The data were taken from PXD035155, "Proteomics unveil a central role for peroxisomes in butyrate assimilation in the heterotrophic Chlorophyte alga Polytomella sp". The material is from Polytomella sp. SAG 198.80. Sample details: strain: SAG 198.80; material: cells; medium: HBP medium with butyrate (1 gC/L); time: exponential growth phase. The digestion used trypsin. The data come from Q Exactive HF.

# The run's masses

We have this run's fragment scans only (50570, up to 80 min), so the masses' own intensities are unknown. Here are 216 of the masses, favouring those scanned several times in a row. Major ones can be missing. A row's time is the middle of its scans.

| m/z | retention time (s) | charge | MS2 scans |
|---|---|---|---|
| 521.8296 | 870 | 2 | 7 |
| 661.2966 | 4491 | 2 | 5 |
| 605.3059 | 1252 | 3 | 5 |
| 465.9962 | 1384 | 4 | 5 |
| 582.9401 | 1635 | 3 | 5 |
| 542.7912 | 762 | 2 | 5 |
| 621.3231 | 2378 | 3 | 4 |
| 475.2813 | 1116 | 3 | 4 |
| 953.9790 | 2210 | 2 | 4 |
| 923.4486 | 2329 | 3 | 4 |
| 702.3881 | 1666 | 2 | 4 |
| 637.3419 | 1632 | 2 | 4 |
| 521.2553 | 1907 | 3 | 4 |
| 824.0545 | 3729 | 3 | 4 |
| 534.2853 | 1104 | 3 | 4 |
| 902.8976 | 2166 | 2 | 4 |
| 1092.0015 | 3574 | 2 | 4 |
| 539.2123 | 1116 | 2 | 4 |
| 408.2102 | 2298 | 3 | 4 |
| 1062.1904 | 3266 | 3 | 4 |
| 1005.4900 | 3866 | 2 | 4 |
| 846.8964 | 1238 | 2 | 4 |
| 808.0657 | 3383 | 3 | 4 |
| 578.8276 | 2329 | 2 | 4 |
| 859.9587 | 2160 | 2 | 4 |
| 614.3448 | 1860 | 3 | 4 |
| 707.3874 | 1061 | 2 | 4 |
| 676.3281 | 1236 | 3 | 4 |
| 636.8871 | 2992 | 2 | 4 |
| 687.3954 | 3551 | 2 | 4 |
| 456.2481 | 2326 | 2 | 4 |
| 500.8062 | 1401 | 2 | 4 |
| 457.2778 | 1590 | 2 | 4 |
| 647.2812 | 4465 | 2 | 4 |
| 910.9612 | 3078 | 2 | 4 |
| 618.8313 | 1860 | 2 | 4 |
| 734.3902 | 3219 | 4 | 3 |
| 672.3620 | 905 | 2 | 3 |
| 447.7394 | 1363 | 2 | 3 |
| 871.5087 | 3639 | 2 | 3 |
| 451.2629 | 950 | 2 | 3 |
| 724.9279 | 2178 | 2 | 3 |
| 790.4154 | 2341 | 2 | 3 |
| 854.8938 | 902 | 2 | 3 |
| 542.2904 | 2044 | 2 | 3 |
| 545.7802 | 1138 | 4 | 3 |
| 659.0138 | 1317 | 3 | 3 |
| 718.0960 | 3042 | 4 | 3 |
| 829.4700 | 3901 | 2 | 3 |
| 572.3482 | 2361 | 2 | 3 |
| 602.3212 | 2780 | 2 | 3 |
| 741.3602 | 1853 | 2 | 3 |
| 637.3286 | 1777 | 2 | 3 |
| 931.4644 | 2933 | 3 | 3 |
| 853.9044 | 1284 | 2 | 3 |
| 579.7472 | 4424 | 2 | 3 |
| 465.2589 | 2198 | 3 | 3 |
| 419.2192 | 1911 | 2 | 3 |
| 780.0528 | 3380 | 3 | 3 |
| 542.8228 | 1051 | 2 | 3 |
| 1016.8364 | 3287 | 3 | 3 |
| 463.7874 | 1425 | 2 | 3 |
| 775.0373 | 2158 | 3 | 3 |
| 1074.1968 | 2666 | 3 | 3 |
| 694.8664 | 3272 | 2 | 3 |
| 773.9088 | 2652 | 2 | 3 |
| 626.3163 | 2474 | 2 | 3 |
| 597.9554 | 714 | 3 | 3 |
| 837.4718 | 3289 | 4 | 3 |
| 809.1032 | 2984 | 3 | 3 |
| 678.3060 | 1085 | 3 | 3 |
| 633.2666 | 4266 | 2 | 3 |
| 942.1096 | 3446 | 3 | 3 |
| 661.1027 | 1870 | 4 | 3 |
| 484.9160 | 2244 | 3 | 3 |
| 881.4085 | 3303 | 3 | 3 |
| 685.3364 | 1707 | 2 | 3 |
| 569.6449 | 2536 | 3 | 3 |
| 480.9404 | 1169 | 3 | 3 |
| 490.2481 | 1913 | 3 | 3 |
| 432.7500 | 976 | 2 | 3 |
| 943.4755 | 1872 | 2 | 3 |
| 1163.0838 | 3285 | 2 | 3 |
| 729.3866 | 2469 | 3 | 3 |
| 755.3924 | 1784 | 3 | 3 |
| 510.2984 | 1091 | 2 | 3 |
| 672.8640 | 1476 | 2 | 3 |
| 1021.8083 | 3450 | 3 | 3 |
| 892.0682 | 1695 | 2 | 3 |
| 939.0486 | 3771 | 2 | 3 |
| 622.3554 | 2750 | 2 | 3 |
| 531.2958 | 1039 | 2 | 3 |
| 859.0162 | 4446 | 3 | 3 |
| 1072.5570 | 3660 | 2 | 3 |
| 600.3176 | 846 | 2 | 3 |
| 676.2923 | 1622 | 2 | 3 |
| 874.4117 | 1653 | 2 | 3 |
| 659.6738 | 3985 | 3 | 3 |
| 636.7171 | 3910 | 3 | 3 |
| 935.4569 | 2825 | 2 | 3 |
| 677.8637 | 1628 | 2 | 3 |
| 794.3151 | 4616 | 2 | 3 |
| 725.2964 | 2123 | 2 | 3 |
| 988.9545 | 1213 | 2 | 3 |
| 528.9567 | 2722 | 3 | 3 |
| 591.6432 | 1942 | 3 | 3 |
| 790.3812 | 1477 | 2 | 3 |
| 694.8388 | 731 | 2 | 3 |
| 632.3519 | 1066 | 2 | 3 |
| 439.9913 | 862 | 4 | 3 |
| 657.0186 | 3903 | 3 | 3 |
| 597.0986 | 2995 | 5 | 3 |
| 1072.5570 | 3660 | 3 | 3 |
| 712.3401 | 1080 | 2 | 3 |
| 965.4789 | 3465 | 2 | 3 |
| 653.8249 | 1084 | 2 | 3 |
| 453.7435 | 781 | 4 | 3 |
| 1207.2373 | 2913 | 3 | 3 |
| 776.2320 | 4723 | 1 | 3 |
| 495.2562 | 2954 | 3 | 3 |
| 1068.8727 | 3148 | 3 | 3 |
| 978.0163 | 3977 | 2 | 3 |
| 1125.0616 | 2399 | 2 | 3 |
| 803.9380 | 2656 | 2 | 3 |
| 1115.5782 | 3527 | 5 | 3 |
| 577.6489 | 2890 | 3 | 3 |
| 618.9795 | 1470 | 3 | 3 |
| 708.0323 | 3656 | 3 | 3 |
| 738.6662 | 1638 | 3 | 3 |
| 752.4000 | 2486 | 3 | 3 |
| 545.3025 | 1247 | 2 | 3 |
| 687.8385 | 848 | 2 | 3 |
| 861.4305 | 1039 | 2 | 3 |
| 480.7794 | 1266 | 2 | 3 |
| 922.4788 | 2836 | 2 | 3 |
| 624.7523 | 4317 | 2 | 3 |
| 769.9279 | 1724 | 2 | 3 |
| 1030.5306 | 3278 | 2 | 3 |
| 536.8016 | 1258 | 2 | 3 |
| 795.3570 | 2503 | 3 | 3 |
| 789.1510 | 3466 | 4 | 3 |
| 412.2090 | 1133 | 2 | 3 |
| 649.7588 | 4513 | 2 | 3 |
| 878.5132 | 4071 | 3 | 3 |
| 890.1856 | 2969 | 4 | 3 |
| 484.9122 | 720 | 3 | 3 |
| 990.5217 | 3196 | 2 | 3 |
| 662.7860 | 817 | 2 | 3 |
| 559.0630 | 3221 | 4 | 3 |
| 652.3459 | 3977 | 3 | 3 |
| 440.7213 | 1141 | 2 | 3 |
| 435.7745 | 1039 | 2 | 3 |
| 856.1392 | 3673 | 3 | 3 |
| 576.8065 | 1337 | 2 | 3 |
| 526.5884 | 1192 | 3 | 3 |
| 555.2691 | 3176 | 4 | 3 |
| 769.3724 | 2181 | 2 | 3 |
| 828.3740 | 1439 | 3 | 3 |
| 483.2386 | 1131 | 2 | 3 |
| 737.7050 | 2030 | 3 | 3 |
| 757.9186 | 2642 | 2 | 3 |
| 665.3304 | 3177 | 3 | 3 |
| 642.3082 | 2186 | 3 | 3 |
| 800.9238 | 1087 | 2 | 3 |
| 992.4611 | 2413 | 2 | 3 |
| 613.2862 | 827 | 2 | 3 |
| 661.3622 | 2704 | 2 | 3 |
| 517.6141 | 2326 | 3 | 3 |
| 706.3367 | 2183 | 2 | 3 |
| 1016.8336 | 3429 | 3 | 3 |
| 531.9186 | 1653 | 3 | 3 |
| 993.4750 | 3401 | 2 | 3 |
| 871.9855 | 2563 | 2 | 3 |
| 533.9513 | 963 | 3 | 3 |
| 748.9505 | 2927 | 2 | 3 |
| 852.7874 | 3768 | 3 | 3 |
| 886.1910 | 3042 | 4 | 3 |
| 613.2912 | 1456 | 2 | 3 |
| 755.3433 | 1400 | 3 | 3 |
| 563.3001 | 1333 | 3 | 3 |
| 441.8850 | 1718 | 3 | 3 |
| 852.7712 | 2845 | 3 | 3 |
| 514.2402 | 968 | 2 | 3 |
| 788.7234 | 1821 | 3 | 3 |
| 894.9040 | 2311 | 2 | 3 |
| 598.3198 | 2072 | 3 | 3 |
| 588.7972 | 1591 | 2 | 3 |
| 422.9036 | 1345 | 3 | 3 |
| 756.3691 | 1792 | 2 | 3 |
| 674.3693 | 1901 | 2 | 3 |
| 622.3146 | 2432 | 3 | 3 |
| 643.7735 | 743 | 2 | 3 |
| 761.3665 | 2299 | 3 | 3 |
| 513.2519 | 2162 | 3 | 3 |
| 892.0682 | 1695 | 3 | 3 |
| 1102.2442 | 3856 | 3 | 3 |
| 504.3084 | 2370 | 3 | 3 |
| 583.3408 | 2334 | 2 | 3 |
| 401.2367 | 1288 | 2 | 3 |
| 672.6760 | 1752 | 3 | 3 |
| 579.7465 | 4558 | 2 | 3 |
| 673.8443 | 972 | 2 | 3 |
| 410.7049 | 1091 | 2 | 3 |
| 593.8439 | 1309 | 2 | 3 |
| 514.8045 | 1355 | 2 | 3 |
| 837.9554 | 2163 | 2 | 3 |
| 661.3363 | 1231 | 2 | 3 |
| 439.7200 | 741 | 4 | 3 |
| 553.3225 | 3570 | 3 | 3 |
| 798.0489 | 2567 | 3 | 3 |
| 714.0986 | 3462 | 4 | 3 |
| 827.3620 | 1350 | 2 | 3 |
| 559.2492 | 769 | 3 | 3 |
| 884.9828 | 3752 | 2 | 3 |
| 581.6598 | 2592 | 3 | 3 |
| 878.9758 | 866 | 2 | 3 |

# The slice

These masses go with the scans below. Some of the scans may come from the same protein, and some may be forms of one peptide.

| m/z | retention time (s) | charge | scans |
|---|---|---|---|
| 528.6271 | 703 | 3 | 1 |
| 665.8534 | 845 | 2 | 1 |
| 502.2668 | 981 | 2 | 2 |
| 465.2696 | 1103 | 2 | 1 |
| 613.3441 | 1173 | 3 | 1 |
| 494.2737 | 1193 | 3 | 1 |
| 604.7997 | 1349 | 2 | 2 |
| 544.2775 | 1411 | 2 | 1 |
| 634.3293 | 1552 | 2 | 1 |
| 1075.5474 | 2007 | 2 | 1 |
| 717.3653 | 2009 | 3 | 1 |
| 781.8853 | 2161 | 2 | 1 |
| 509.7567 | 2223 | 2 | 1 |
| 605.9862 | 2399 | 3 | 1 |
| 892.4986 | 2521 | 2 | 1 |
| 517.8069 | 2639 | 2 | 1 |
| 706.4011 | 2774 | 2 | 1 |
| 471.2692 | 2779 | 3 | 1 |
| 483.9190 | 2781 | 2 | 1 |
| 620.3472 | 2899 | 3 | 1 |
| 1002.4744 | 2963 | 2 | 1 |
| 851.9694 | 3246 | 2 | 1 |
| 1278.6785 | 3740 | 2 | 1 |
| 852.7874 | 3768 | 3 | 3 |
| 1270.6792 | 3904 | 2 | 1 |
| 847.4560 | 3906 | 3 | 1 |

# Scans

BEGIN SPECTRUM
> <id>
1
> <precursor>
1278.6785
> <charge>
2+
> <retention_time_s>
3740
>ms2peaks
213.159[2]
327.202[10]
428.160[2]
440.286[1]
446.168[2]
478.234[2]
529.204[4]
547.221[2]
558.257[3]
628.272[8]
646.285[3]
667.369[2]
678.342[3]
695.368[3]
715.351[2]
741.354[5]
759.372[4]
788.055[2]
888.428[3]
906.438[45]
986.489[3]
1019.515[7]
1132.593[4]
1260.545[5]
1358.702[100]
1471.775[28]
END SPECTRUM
Fragment assignments:
1358.70	y12
906.44	y8
1471.78	y13
327.20	b3
1019.52	y9
1132.59	y10
558.26	internal PMSIE
678.34	y6
986.49	b9
646.29	internal PNSM(+15.99)TV
888.43	y8-H2O
478.23	y4
213.16	b2
446.17	internal PNSM(+15.99)
440.29	b4
Call: VINIPNSM(+15.99)TVLPELLPMSIEMAK
Confidence: secure, 99%
From: RmlD-like substrate binding domain-containing protein (PPAR00522_LOCUS10480, A0A7S0YFU6, Polytomella parva)

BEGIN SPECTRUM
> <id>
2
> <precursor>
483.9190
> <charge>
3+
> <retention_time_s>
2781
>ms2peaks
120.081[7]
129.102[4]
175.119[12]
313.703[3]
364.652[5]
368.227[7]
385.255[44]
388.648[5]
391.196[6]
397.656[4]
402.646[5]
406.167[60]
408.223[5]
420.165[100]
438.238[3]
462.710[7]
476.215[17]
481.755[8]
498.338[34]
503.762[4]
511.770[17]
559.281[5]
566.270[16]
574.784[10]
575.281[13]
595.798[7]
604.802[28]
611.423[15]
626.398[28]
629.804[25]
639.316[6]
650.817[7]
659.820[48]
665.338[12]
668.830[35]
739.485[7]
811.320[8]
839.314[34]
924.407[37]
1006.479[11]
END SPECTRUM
Fragment assignments:
659.82	y11-H2O++
385.26	y3
668.83	y11++
498.34	y4
604.80	y10++
511.77	y8++
611.42	y5
575.28	b5
175.12	y1
120.08	imm F
368.23	y3-NH3
595.80	y10-H2O++
438.24	y7++
Call: IQGEFPEILPIR with a calcium ion in place of two protons (+37.947 Da) (unlocalised)
Confidence: probable, 90%
From: RmlD-like substrate binding domain-containing protein (PPAR00522_LOCUS10480, A0A7S0YFU6, Polytomella parva)

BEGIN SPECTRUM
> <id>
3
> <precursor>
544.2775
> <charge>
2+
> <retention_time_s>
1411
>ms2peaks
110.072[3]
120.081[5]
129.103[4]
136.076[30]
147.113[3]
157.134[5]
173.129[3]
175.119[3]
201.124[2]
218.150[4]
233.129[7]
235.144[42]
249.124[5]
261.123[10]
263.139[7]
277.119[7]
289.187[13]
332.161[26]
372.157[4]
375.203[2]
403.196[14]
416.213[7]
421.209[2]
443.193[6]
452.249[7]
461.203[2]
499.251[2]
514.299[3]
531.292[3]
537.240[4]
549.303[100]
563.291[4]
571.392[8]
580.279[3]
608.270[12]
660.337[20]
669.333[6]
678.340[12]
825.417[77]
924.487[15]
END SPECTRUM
Fragment assignments:
549.30	y5
825.42	y7
235.14	a2
136.08	imm Y
332.16	internal PYA
660.34	y6-H2O
924.49	y8
403.20	internal PYAA
289.19	y3
678.34	y6
261.12	internal PY
263.14	b2
277.12	internal FE
452.25	y4
233.13	internal PY-CO
120.08	imm F
249.12	internal FE-CO
129.10	y1-H2O
218.15	y2
147.11	y1
201.12	y2-NH3
461.20	internal EPYA
Call: YVFEPYAAK
Confidence: secure, 99%
From: RmlD-like substrate binding domain-containing protein (PPAR00522_LOCUS10480, A0A7S0YFU6, Polytomella parva)

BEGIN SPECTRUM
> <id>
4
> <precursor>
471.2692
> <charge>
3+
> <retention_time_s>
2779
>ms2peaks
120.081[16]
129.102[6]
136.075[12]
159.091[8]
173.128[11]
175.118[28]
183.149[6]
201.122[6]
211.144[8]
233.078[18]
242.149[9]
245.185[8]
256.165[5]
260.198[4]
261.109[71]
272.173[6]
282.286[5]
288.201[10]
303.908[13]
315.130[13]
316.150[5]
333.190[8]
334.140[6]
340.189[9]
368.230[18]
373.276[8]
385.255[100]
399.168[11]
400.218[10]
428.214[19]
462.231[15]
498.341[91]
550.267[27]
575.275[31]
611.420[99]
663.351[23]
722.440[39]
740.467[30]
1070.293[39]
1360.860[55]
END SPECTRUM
Relative to scan 2, the neutral mass is about 37.95 Da lighter. The peaks in common include that scan's b5, y1, y3, y4 and y5.
Fragment assignments:
385.26	y3
611.42	y5
498.34	y4
575.28	b5
740.47	y6
175.12	y1
428.21	b4
368.23	y3-NH3
120.08	imm F
315.13	internal QGE
400.22	a4
288.20	y2
242.15	b2
211.14	internal LP
183.15	internal LP-CO
334.14	internal GEF
Call: IQGEFPEILPIR
Confidence: secure, 99%
From: RmlD-like substrate binding domain-containing protein (PPAR00522_LOCUS10480, A0A7S0YFU6, Polytomella parva)

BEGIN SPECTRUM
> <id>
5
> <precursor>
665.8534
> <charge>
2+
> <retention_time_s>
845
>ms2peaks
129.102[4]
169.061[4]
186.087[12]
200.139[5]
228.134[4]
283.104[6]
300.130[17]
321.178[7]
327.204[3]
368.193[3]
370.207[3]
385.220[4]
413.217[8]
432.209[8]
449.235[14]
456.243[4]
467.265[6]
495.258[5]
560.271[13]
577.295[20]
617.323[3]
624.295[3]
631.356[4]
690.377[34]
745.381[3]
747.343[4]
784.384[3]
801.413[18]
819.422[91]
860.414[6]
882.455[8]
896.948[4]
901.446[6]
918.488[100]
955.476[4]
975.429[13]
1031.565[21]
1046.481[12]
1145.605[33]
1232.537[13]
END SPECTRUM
Fragment assignments:
918.49	y8
819.42	y7
690.38	y6
1145.61	y10
1031.57	y9
577.30	y5
801.41	y7-H2O
300.13	b3
449.24	y4
560.27	y5-NH3
186.09	b2
432.21	y4-NH3
413.22	b4
321.18	y3
283.10	b3-NH3
495.26	b5-NH3
200.14	internal NL-CO
385.22	a4
129.10	y1-H2O
169.06	b2-NH3
456.24	internal NLVE
228.13	internal NL
624.30	b6-NH3
327.20	internal NLV
370.21	internal IQQ
Call: GQNLVEIQQSSK
Confidence: secure, 99%
From: K Homology domain-containing protein (PPAR00522_LOCUS8358, A0A7S0UXS2, Polytomella parva)

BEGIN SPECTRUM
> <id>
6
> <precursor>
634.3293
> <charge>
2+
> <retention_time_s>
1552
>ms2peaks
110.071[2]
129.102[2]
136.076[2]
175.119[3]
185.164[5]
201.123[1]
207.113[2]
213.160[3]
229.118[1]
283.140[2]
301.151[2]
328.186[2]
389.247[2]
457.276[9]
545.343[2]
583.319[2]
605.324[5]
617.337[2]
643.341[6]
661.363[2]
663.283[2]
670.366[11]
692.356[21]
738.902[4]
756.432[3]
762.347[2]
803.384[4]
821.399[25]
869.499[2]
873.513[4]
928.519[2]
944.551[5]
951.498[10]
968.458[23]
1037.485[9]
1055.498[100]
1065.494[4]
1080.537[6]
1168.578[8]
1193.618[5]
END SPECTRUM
Fragment assignments:
1055.50	y9
821.40	y7
968.46	y8
692.36	y6
1037.49	y9-H2O
1168.58	y10
605.32	y5
185.16	a2
803.38	y7-H2O
213.16	b2
175.12	y1
389.25	y3
201.12	internal LS
Call: VLSFESSETLR
Confidence: secure, 99%
From: AMP-dependent synthetase/ligase domain-containing protein (PPAR00522_LOCUS22549, A0A7S0VR33, Polytomella parva)

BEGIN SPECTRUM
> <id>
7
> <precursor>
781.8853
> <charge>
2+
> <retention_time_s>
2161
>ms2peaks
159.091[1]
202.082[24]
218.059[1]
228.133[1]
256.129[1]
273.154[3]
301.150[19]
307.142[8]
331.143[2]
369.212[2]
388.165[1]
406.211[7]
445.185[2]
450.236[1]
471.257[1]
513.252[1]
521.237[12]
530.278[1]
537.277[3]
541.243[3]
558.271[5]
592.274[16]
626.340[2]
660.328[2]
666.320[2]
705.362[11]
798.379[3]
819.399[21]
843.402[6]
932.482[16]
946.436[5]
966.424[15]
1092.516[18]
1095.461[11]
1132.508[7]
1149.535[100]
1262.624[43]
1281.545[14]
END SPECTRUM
Fragment assignments:
1149.54	y10
1262.62	y11
202.08	b2
819.40	y7
301.15	b3
1092.52	y9
932.48	y8
592.27	y5
521.24	y4
705.36	y6
307.14	y2
1132.51	y10-NH3
406.21	y3
273.15	a3
445.19	internal GC(+57.02)LN
331.14	internal IGC(+57.02)
471.26	b5
228.13	internal LN
388.17	internal C(+57.02)LN
218.06	internal GC(+57.02)
Call: SNVIGC(+57.02)LNLADVC(+57.02)K
Confidence: secure, 99%
From: RmlD-like substrate binding domain-containing protein (PPAR00522_LOCUS10480, A0A7S0YFU6, Polytomella parva)

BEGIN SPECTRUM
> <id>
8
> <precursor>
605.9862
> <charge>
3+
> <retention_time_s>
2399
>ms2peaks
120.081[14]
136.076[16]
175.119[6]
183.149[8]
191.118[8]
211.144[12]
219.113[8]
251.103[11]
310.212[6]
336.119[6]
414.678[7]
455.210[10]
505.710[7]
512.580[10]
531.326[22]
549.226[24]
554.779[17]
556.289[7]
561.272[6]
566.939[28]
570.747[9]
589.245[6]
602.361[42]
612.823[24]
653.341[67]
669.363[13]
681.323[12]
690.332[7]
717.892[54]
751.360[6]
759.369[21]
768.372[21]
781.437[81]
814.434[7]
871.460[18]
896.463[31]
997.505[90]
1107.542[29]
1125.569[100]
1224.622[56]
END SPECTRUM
Fragment assignments:
1125.57	y9
997.51	y8
781.44	y6
653.34	y5
717.89	y12++
896.46	y7
612.82	y10++
554.78	y9-NH3++
136.08	imm Y
120.08	imm F
669.36	y11++
211.14	internal PL
191.12	a2
219.11	b2
183.15	internal PL-CO
556.29	y4
175.12	y1
310.21	internal PLV
Call: FAYPLVQTDKPFFSR
Confidence: secure, 99%
From: AMP-dependent synthetase/ligase domain-containing protein (PPAR00522_LOCUS22549, A0A7S0VR33, Polytomella parva)

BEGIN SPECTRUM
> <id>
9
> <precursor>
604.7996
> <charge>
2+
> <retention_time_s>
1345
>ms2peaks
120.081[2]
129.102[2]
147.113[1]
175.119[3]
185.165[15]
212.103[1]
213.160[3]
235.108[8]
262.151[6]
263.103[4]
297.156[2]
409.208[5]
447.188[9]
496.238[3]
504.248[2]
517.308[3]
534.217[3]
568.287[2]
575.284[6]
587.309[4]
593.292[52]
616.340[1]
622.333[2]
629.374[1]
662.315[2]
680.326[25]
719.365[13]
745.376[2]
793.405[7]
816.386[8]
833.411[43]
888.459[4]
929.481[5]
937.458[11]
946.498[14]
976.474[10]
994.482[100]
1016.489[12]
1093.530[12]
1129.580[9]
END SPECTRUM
Fragment assignments:
833.41	y8
946.50	y9
719.37	y7
816.39	y8-NH3
235.11	a2
929.48	y9-NH3
263.10	b2
587.31	y6-NH3
517.31	y5
175.12	y1
120.08	imm F
Call: DFINDSGATIR
Confidence: secure, 99%
From: K Homology domain-containing protein (PPAR00522_LOCUS8358, A0A7S0UXS2, Polytomella parva)
Likely co-fragmented peptide: LVGGSLSPSFDK, charge 2, m/z 603.82; its peaks: y1 147.11, b2 213.16, y3 409.21, y4 496.24, y5 593.29, y6 680.33, y7 793.41, y9 937.46, y10 994.48

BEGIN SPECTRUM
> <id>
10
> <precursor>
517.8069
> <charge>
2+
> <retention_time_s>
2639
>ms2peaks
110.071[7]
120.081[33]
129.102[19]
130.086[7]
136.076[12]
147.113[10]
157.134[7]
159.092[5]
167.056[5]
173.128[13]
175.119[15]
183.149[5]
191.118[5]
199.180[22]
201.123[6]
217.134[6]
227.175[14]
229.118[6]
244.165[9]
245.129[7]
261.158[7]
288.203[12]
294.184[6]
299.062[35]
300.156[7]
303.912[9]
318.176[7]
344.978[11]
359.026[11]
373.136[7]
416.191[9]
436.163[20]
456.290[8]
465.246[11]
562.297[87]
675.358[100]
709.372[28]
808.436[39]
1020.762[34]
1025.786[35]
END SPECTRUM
Fragment assignments:
562.30	y5
808.44	y7
120.08	imm F
709.37	y6
199.18	a2
129.10	y1-H2O
227.18	b2
465.25	y4
147.11	y1
416.19	internal PFGN
130.09	y1-NH3
261.16	y2
318.18	y3
Call: ILVFPFGNK
Confidence: secure, 99%
From: Lon proteolytic domain-containing protein (PPAR00522_LOCUS12757, A0A7S0V4C6, Polytomella parva)

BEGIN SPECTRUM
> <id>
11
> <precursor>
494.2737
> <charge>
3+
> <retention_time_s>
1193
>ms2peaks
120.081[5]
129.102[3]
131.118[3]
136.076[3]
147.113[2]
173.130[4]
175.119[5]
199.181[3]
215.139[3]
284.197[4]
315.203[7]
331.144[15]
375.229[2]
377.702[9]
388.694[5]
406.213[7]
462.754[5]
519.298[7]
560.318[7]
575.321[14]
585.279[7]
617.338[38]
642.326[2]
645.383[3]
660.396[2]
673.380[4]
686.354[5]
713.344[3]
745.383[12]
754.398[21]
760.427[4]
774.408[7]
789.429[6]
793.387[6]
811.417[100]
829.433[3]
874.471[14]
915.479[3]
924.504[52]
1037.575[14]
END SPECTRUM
Fragment assignments:
811.42	y8
924.50	y9
617.34	y6
754.40	y7
331.14	b3
377.70	y7++
519.30	y10++
560.32	y5
406.21	y8++
462.75	y9++
175.12	y1
284.20	internal GLL
Call: LC(+57.02)GLLIGHGGQTVR
Confidence: secure, 99%
From: K Homology domain-containing protein (PPAR00522_LOCUS8358, A0A7S0UXS2, Polytomella parva)

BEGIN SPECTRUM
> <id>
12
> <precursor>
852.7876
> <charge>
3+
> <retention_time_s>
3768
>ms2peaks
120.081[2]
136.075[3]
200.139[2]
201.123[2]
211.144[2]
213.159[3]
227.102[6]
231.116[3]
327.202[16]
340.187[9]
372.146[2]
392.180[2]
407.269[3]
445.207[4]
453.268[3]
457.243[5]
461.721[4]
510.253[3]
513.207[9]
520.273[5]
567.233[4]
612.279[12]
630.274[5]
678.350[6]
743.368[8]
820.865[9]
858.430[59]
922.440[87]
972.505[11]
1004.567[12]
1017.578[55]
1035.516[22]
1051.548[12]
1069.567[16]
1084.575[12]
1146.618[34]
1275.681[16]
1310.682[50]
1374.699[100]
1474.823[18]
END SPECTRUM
Same neutral mass as scan 1, in a different charge state and at about the same time. A modification may sit on another residue here, which would move the fragments between the two sites. Recurring here: scan 1's b2, b3 and y6.
Fragment assignments:
1374.70	y12
922.44	y8
1035.52	y9
1069.57	b10
327.20	b3
1051.55	b10-H2O
340.19	internal LPE
227.10	internal PE
678.35	y6
461.72	y8++
445.21	internal LPM(+15.99)S
213.16	b2
453.27	internal LPEL
211.14	internal IP
200.14	y2-H2O
201.12	y2-NH3
Call: VINIPNSMTVLPELLPM(+15.99)SIEMAK
Confidence: probable, 85%
From: RmlD-like substrate binding domain-containing protein (PPAR00522_LOCUS10480, A0A7S0YFU6, Polytomella parva)

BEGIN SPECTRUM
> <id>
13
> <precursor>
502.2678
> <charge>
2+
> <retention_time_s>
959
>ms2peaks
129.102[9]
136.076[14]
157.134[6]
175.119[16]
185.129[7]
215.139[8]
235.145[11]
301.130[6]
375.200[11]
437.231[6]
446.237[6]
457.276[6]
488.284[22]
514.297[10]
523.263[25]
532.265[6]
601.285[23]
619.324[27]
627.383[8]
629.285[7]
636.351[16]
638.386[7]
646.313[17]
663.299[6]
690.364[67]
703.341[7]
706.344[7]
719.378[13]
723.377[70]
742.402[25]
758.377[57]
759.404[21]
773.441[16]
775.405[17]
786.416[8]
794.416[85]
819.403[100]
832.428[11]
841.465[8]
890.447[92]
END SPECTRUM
Fragment assignments:
819.40	y7
890.45	y8
690.36	y6
619.32	y5
488.28	y4
175.12	y1
375.20	y3
185.13	b2
157.13	a2
Call: LAEAMIAER
Confidence: secure, 99%
From: K Homology domain-containing protein (PPAR00522_LOCUS8358, A0A7S0UXS2, Polytomella parva)

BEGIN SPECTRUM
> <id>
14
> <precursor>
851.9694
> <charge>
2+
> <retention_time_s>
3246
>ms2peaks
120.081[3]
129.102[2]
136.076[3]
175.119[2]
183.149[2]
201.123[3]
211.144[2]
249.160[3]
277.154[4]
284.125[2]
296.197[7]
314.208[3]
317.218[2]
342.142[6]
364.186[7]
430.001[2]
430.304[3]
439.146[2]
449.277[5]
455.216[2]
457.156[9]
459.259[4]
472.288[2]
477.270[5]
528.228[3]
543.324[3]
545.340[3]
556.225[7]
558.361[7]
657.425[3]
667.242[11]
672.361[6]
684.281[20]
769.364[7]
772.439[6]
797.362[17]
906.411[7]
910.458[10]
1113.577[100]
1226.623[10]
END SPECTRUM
Fragment assignments:
1113.58	y11
457.16	internal PDED
364.19	internal SLY
296.20	b3-H2O
558.36	y6
556.23	internal PDEDV
449.28	a4
477.27	b4
277.15	internal LY
459.26	b4-H2O
201.12	b2
314.21	b3
136.08	imm Y
430.30	y4
657.43	y7
249.16	internal LY-CO
317.22	y3
211.14	internal LP
455.22	internal LPDE
129.10	y1-H2O
183.15	internal LP-CO
Call: LSLYLPDEDVGAILGK
Confidence: secure, 99%
From: K Homology domain-containing protein (PPAR00522_LOCUS8358, A0A7S0UXS2, Polytomella parva)

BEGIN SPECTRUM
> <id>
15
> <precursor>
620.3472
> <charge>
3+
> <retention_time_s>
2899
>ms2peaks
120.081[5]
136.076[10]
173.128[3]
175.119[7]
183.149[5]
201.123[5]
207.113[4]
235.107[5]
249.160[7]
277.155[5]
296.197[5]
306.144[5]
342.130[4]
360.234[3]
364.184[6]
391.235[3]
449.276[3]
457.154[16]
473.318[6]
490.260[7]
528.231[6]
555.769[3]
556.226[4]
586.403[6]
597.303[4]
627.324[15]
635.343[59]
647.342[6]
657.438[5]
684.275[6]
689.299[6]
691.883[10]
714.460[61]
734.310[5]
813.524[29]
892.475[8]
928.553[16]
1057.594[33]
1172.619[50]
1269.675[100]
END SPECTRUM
Against scan 14, this peptide measures about 156.10 Da heavier. Shared peaks include scan 14's b2. Shifted by that mass: that scan's y3 to 473.32 (y4 here), y4 to 586.40 (y5 here), y6 to 714.46 (y7 here), y7 to 813.52 (y8 here), y11 to 1269.68 (y12 here).
Fragment assignments:
1269.68	y12
714.46	y7
635.34	y12++
1172.62	y11
1057.59	y10
813.52	y8
928.55	y9
457.15	internal PDED
691.88	y13++
136.08	imm Y
175.12	y1
249.16	internal LY-CO
586.40	y5
364.18	internal SLY
473.32	y4
296.20	b3-H2O
277.16	internal LY
201.12	b2
657.44	y6
342.13	internal PDE
556.23	internal PDEDV
360.23	y3
173.13	a2
Call: LSLYLPDEDVGAILGKR
Confidence: secure, 99%
From: K Homology domain-containing protein (PPAR00522_LOCUS8358, A0A7S0UXS2, Polytomella parva)

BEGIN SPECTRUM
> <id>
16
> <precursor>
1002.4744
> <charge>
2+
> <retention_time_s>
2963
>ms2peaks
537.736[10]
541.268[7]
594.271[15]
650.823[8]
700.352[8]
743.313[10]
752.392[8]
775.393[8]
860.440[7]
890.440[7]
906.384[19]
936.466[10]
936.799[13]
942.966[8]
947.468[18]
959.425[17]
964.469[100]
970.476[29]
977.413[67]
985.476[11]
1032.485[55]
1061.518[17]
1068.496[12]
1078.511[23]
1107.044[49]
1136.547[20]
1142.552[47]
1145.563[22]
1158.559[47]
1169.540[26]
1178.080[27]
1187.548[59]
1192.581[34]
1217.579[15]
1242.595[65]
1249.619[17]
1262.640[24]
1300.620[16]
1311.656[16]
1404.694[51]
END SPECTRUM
Fragment assignments: nothing assigned
Call: unidentified

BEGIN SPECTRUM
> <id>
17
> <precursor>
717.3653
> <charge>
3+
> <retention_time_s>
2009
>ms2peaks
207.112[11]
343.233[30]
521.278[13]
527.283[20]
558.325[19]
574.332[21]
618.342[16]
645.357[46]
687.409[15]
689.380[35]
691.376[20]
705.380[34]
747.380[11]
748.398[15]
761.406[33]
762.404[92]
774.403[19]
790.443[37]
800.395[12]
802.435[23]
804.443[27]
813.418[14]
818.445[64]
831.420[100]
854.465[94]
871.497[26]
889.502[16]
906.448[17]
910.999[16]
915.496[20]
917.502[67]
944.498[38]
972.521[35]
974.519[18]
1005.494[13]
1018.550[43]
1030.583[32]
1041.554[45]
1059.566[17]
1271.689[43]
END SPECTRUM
Fragment assignments:
854.47	y8-NH3
1041.55	y10-H2O
871.50	y8
1059.57	y10
521.28	y10-H2O++
800.40	b8-H2O
747.38	b7
207.11	a2
Call: SFLDGLNASGGASTGNQQVVVK via the M+1 peak
Confidence: uncertain, 60%
From: K Homology domain-containing protein (PPAR00522_LOCUS8358, A0A7S0UXS2, Polytomella parva), if the peptide is right

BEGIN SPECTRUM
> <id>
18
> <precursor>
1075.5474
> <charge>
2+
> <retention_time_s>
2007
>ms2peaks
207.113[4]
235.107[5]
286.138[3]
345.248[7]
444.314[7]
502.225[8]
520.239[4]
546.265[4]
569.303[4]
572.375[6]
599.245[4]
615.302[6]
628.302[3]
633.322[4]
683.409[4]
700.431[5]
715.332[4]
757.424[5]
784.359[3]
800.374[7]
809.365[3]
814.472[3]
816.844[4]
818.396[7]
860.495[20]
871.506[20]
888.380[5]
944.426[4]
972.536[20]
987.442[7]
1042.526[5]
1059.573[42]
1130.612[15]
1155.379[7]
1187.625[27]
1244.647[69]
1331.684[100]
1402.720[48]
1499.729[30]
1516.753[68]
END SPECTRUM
Fragment assignments:
1331.68	y14
1244.65	y13
1516.75	y16
1402.72	y15
1059.57	y10
1499.73	y16-NH3
1187.63	y12
972.54	y9
871.51	y8
1130.61	y11
502.23	b5-H2O
818.40	b8
345.25	y3
444.31	y4
615.30	b6-H2O
572.38	y5
235.11	b2
700.43	y6
683.41	y6-NH3
207.11	a2
520.24	b5
633.32	b6
944.43	b10-H2O
286.14	internal LDG
814.47	y7
Call: SFLDGLNASGGASTGNQQVVVK via the M+1 peak
Confidence: secure, 99%
From: K Homology domain-containing protein (PPAR00522_LOCUS8358, A0A7S0UXS2, Polytomella parva)

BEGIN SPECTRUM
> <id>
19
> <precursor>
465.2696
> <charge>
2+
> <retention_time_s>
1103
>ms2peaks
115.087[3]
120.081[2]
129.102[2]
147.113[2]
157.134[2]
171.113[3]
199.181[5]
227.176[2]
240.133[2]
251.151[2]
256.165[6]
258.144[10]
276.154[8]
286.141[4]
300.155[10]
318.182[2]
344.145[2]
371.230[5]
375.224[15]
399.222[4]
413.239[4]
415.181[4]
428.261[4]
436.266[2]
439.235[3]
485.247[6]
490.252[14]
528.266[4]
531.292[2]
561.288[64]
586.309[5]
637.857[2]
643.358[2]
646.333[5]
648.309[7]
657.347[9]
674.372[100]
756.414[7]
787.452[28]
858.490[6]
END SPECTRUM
Fragment assignments:
674.37	y6
561.29	y5
787.45	y7
375.22	y3
490.25	y4
300.16	internal LAD
258.14	y2-H2O
657.35	y6-NH3
276.15	y2
858.49	y8
256.17	b3
199.18	internal IL-CO
413.24	internal ILAD
286.14	internal ADV
399.22	internal LADV
415.18	internal ADVE
115.09	a2
147.11	y1
227.18	internal IL
129.10	y1-H2O
344.15	internal DVE
Call: AAILADVEK
Confidence: secure, 99%
From: RmlD-like substrate binding domain-containing protein (PPAR00522_LOCUS10480, A0A7S0YFU6, Polytomella parva)

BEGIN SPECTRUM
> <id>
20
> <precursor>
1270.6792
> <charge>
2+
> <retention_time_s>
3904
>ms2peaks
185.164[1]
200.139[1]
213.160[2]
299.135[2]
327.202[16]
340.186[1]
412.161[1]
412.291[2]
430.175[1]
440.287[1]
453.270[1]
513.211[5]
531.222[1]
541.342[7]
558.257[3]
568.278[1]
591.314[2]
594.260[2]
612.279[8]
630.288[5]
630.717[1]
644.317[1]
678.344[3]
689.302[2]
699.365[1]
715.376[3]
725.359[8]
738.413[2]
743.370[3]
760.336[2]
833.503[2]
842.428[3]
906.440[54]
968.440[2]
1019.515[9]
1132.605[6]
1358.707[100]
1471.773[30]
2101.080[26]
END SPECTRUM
Relative to scan 12, this peptide measures about 16.00 Da lighter. Shared peaks include scan 12's b2, b3 and y6. Shifted by that mass: that scan's y8 to 906.44, y9 to 1019.52, y12 to 1358.71.
Fragment assignments:
1358.71	y12
906.44	y8
1471.77	y13
2101.08	y19
327.20	b3
1019.52	y9
1132.61	y10
630.29	internal PNSMTV
558.26	internal PMSIE
678.34	y6
689.30	internal PMSIEM
213.16	b2
412.29	a4
299.14	internal PNS
591.31	y5
738.41	b7
440.29	b4
430.18	internal PNSM
531.22	internal PNSMT
340.19	internal LPE
453.27	internal LPEL
185.16	a2
200.14	y2-H2O
Call: VINIPNSMTVLPELLPMSIEMAK
Confidence: secure, 99%
From: RmlD-like substrate binding domain-containing protein (PPAR00522_LOCUS10480, A0A7S0YFU6, Polytomella parva)

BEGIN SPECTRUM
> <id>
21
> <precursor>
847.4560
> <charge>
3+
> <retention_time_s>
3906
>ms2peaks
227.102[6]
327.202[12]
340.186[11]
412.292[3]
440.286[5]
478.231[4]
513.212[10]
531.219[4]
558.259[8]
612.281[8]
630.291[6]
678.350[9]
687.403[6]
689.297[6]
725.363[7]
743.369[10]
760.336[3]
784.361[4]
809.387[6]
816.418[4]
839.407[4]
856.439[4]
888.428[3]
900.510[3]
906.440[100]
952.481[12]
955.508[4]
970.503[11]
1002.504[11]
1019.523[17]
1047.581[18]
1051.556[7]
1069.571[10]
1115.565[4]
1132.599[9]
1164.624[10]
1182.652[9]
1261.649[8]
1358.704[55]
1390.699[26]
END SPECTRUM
Same neutral mass as scan 20, at another charge and at about the same time. Recurring here: scan 20's b3, b4, y6, y8, y9, y10 and y12.
Fragment assignments:
906.44	y8
1358.70	y12
1019.52	y9
952.48	b9-H2O
327.20	b3
970.50	b9
1002.50	y18++
340.19	internal LPE
1069.57	b10
1182.65	b11
1132.60	y10
678.35	y6
558.26	internal PMSIE
1261.65	y11
1051.56	b10-H2O
809.39	y7
630.29	internal PNSMTV
227.10	internal PE
689.30	internal PMSIEM
440.29	b4
531.22	internal PNSMT
478.23	y4
412.29	a4
888.43	y8-H2O
Call: VINIPNSMTVLPELLPMSIEMAK
Confidence: secure, 99%
From: RmlD-like substrate binding domain-containing protein (PPAR00522_LOCUS10480, A0A7S0YFU6, Polytomella parva)

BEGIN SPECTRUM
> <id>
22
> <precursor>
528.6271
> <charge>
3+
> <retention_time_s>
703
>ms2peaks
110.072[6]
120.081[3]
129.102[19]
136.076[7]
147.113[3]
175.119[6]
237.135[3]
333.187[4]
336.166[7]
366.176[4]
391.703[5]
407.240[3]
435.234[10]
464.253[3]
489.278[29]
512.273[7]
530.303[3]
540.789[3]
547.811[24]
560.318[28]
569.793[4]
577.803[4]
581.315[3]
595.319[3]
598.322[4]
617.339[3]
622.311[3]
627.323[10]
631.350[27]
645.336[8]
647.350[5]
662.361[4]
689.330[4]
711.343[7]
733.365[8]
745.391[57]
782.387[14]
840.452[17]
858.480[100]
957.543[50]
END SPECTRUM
Fragment assignments:
858.48	y9
745.39	y8
957.54	y10
489.28	y5
560.32	y6
631.35	y7
547.81	y11++
435.23	internal PTHV
627.32	b5
136.08	imm Y
336.17	internal PTH
110.07	imm H
175.12	y1
598.32	y12++
662.36	internal PTHVLN
333.19	y3
237.14	internal HV
617.34	b12-H2O++
Call: YKPTHVLNAAGVTGR
Confidence: secure, 99%
From: RmlD-like substrate binding domain-containing protein (PPAR00522_LOCUS10480, A0A7S0YFU6, Polytomella parva)

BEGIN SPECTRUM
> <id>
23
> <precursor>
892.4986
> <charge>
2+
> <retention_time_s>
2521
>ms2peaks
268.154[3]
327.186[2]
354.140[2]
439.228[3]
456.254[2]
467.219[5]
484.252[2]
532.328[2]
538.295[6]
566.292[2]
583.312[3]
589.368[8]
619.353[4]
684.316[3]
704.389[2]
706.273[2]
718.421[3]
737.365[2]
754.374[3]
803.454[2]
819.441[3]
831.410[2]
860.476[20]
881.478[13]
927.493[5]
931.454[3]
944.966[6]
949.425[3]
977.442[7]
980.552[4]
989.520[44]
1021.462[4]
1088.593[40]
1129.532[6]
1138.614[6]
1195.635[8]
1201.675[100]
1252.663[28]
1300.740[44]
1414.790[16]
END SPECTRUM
Fragment assignments:
1201.68	y11
989.52	y9
1300.74	y12
1088.59	y10
860.48	y8
589.37	y5
1195.64	b13
467.22	b6-NH3
583.31	b7
704.39	y6
456.25	a6
803.45	y7
566.29	b7-NH3
354.14	b5-NH3
484.25	b6
Call: AGAGNLVLVEGVDTTIVR
Confidence: probable, 90%
From: SNU114 homolog (PPAR00522_LOCUS5421, A0A7S0YGH6, Polytomella parva)

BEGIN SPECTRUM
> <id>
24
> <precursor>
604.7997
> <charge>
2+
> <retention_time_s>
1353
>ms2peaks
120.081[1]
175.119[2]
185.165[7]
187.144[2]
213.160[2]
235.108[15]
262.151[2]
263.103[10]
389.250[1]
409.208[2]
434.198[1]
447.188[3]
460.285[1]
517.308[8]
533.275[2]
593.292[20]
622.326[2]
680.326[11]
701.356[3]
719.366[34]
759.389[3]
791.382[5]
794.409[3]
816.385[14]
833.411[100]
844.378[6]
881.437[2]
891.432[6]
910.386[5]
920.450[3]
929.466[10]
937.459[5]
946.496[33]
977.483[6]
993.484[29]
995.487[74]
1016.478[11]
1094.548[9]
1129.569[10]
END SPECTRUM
The same precursor as scan 9 and at about the same time. The peaks in common include scan 9's b2, y1, y5, y7, y8 and y9.
Fragment assignments:
833.41	y8
719.37	y7
946.50	y9
235.11	a2
816.39	y8-NH3
929.47	y9-NH3
263.10	b2
517.31	y5
701.36	y7-H2O
175.12	y1
389.25	y3
120.08	imm F
460.29	y4
Call: DFINDSGATIR
Confidence: secure, 99%
From: K Homology domain-containing protein (PPAR00522_LOCUS8358, A0A7S0UXS2, Polytomella parva)
Likely co-fragmented peptide: LVGGSLSPSFDK, charge 2, m/z 603.82; its peaks: b2 213.16, y3 409.21, y5 593.29, y6 680.33, y9 937.46

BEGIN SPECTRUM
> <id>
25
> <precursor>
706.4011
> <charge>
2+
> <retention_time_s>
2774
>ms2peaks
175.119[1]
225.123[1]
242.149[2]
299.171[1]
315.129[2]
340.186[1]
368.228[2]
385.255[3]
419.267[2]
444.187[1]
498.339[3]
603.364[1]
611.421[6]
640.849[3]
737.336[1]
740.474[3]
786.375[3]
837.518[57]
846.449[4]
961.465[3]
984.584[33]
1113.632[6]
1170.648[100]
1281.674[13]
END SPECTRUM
The same neutral mass as scan 4, in a different charge state and at about the same time. Recurring here: that scan's b2, y1, y3, y4 and y5.
Fragment assignments:
1170.65	y10
837.52	y7
984.58	y8
1281.67	y11-NH3
1113.63	y9
611.42	y5
385.26	y3
640.85	y11-H2O++
498.34	y4
242.15	b2
419.27	y7++
315.13	internal QGE
368.23	y3-NH3
299.17	b3
340.19	internal PEI
225.12	b2-NH3
175.12	y1
Call: IQGEFPEILPIR
Confidence: secure, 99%
From: RmlD-like substrate binding domain-containing protein (PPAR00522_LOCUS10480, A0A7S0YFU6, Polytomella parva)

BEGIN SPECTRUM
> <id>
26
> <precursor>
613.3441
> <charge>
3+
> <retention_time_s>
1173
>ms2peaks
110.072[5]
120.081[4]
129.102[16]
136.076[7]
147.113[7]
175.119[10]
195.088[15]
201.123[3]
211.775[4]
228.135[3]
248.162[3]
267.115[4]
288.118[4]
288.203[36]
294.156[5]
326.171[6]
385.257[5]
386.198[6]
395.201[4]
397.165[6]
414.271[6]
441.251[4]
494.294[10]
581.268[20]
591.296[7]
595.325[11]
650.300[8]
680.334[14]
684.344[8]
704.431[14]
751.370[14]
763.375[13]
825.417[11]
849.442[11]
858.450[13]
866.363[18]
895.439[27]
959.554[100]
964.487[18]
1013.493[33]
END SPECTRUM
Fragment assignments:
959.55	y9
581.27	b6
129.10	y1-H2O
195.09	b2
751.37	b8
680.33	b7
704.43	y6
494.29	y4
147.11	y1
294.16	b3
110.07	imm H
120.08	imm F
395.20	b4
288.12	internal TAD
201.12	internal VT
Call: GHVTADVAKPGTPIFTVK
Confidence: secure, 99%
From: SNU114 homolog (PPAR00522_LOCUS5421, A0A7S0YGH6, Polytomella parva)

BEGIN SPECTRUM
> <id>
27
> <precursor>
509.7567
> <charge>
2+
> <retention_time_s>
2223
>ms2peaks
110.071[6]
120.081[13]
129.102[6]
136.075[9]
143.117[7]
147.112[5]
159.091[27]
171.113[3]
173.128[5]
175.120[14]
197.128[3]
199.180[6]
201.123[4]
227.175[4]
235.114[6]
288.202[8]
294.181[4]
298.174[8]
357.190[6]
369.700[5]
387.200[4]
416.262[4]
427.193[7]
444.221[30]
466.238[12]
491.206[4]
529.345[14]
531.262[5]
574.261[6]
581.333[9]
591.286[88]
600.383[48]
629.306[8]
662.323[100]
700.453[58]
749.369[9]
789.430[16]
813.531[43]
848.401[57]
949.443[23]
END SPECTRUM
Fragment assignments:
662.32	y6
591.29	y5
848.40	y7
444.22	y4
159.09	imm W
175.12	y1
120.08	imm F
427.19	y4-NH3
143.12	a2
574.26	y5-NH3
357.19	b3
387.20	y3
171.11	b2
Call: GLWAFGPDR
Confidence: secure, 99%
From: SNU114 homolog (PPAR00522_LOCUS5421, A0A7S0YGH6, Polytomella parva)

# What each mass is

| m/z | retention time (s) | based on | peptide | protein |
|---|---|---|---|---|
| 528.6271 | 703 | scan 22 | YKPTHVLNAAGVTGR | RmlD-like substrate binding domain-containing protein (A0A7S0YFU6) |
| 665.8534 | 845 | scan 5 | GQNLVEIQQSSK | K Homology domain-containing protein (A0A7S0UXS2) |
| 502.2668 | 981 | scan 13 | LAEAMIAER | K Homology domain-containing protein (A0A7S0UXS2) |
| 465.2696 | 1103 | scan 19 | AAILADVEK | RmlD-like substrate binding domain-containing protein (A0A7S0YFU6) |
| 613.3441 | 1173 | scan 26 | GHVTADVAKPGTPIFTVK | SNU114 homolog (A0A7S0YGH6) |
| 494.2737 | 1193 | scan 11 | LC(+57.02)GLLIGHGGQTVR | K Homology domain-containing protein (A0A7S0UXS2) |
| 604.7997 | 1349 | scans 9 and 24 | DFINDSGATIR | K Homology domain-containing protein (A0A7S0UXS2) |
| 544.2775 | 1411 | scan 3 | YVFEPYAAK | RmlD-like substrate binding domain-containing protein (A0A7S0YFU6) |
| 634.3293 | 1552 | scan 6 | VLSFESSETLR | AMP-dependent synthetase/ligase domain-containing protein (A0A7S0VR33) |
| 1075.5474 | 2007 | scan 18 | SFLDGLNASGGASTGNQQVVVK via the M+1 peak | K Homology domain-containing protein (A0A7S0UXS2) |
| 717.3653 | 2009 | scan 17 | SFLDGLNASGGASTGNQQVVVK via the M+1 peak (uncertain) | K Homology domain-containing protein (A0A7S0UXS2), if the peptide is right |
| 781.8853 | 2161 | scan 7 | SNVIGC(+57.02)LNLADVC(+57.02)K | RmlD-like substrate binding domain-containing protein (A0A7S0YFU6) |
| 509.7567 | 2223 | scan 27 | GLWAFGPDR | SNU114 homolog (A0A7S0YGH6) |
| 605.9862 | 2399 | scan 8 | FAYPLVQTDKPFFSR | AMP-dependent synthetase/ligase domain-containing protein (A0A7S0VR33) |
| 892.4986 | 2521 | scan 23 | AGAGNLVLVEGVDTTIVR | SNU114 homolog (A0A7S0YGH6) |
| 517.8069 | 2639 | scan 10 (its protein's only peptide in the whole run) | ILVFPFGNK | Lon proteolytic domain-containing protein (A0A7S0V4C6) (rests on one peptide) |
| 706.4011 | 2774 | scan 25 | IQGEFPEILPIR | RmlD-like substrate binding domain-containing protein (A0A7S0YFU6) |
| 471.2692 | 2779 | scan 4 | IQGEFPEILPIR | RmlD-like substrate binding domain-containing protein (A0A7S0YFU6) |
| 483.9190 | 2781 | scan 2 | IQGEFPEILPIR, carrying a calcium ion in place of two protons (+37.947 Da) at an undetermined site | RmlD-like substrate binding domain-containing protein (A0A7S0YFU6) |
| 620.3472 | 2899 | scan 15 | LSLYLPDEDVGAILGKR | K Homology domain-containing protein (A0A7S0UXS2) |
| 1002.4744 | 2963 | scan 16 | unknown | - |
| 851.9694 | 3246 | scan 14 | LSLYLPDEDVGAILGK | K Homology domain-containing protein (A0A7S0UXS2) |
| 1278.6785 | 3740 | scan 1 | VINIPNSM(+15.99)TVLPELLPMSIEMAK | RmlD-like substrate binding domain-containing protein (A0A7S0YFU6) |
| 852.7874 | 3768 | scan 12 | VINIPNSMTVLPELLPM(+15.99)SIEMAK | RmlD-like substrate binding domain-containing protein (A0A7S0YFU6) |
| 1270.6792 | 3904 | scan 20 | VINIPNSMTVLPELLPMSIEMAK | RmlD-like substrate binding domain-containing protein (A0A7S0YFU6) |
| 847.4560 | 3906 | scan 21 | VINIPNSMTVLPELLPMSIEMAK | RmlD-like substrate binding domain-containing protein (A0A7S0YFU6) |

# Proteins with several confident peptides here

- Scans 1, 2, 3, 4, 7, 12, 19, 20, 21, 22 and 25: 6 peptides of RmlD-like substrate binding domain-containing protein (PPAR00522_LOCUS10480, A0A7S0YFU6, Polytomella parva). These scans cover residues 42-65, 81-94, 182-204, 264-275 and 281-289 of its 297 residues.
- Scans 5, 9, 11, 13, 14, 15, 18 and 24: 7 peptides of K Homology domain-containing protein (PPAR00522_LOCUS8358, A0A7S0UXS2, Polytomella parva). These scans cover residues 6-27, 127-151, 229-257 and 288-296 of its 345 residues. Scan 17 may belong here too.
- Scans 6 and 8: 2 peptides of AMP-dependent synthetase/ligase domain-containing protein (PPAR00522_LOCUS22549, A0A7S0VR33, Polytomella parva). These scans cover residues 116-130 and 212-222 of its 506 residues.
- Scans 23, 26 and 27: 3 peptides of SNU114 homolog (PPAR00522_LOCUS5421, A0A7S0YGH6, Polytomella parva). These scans cover residues 111-128, 315-323 and 439-456 of its 554 residues.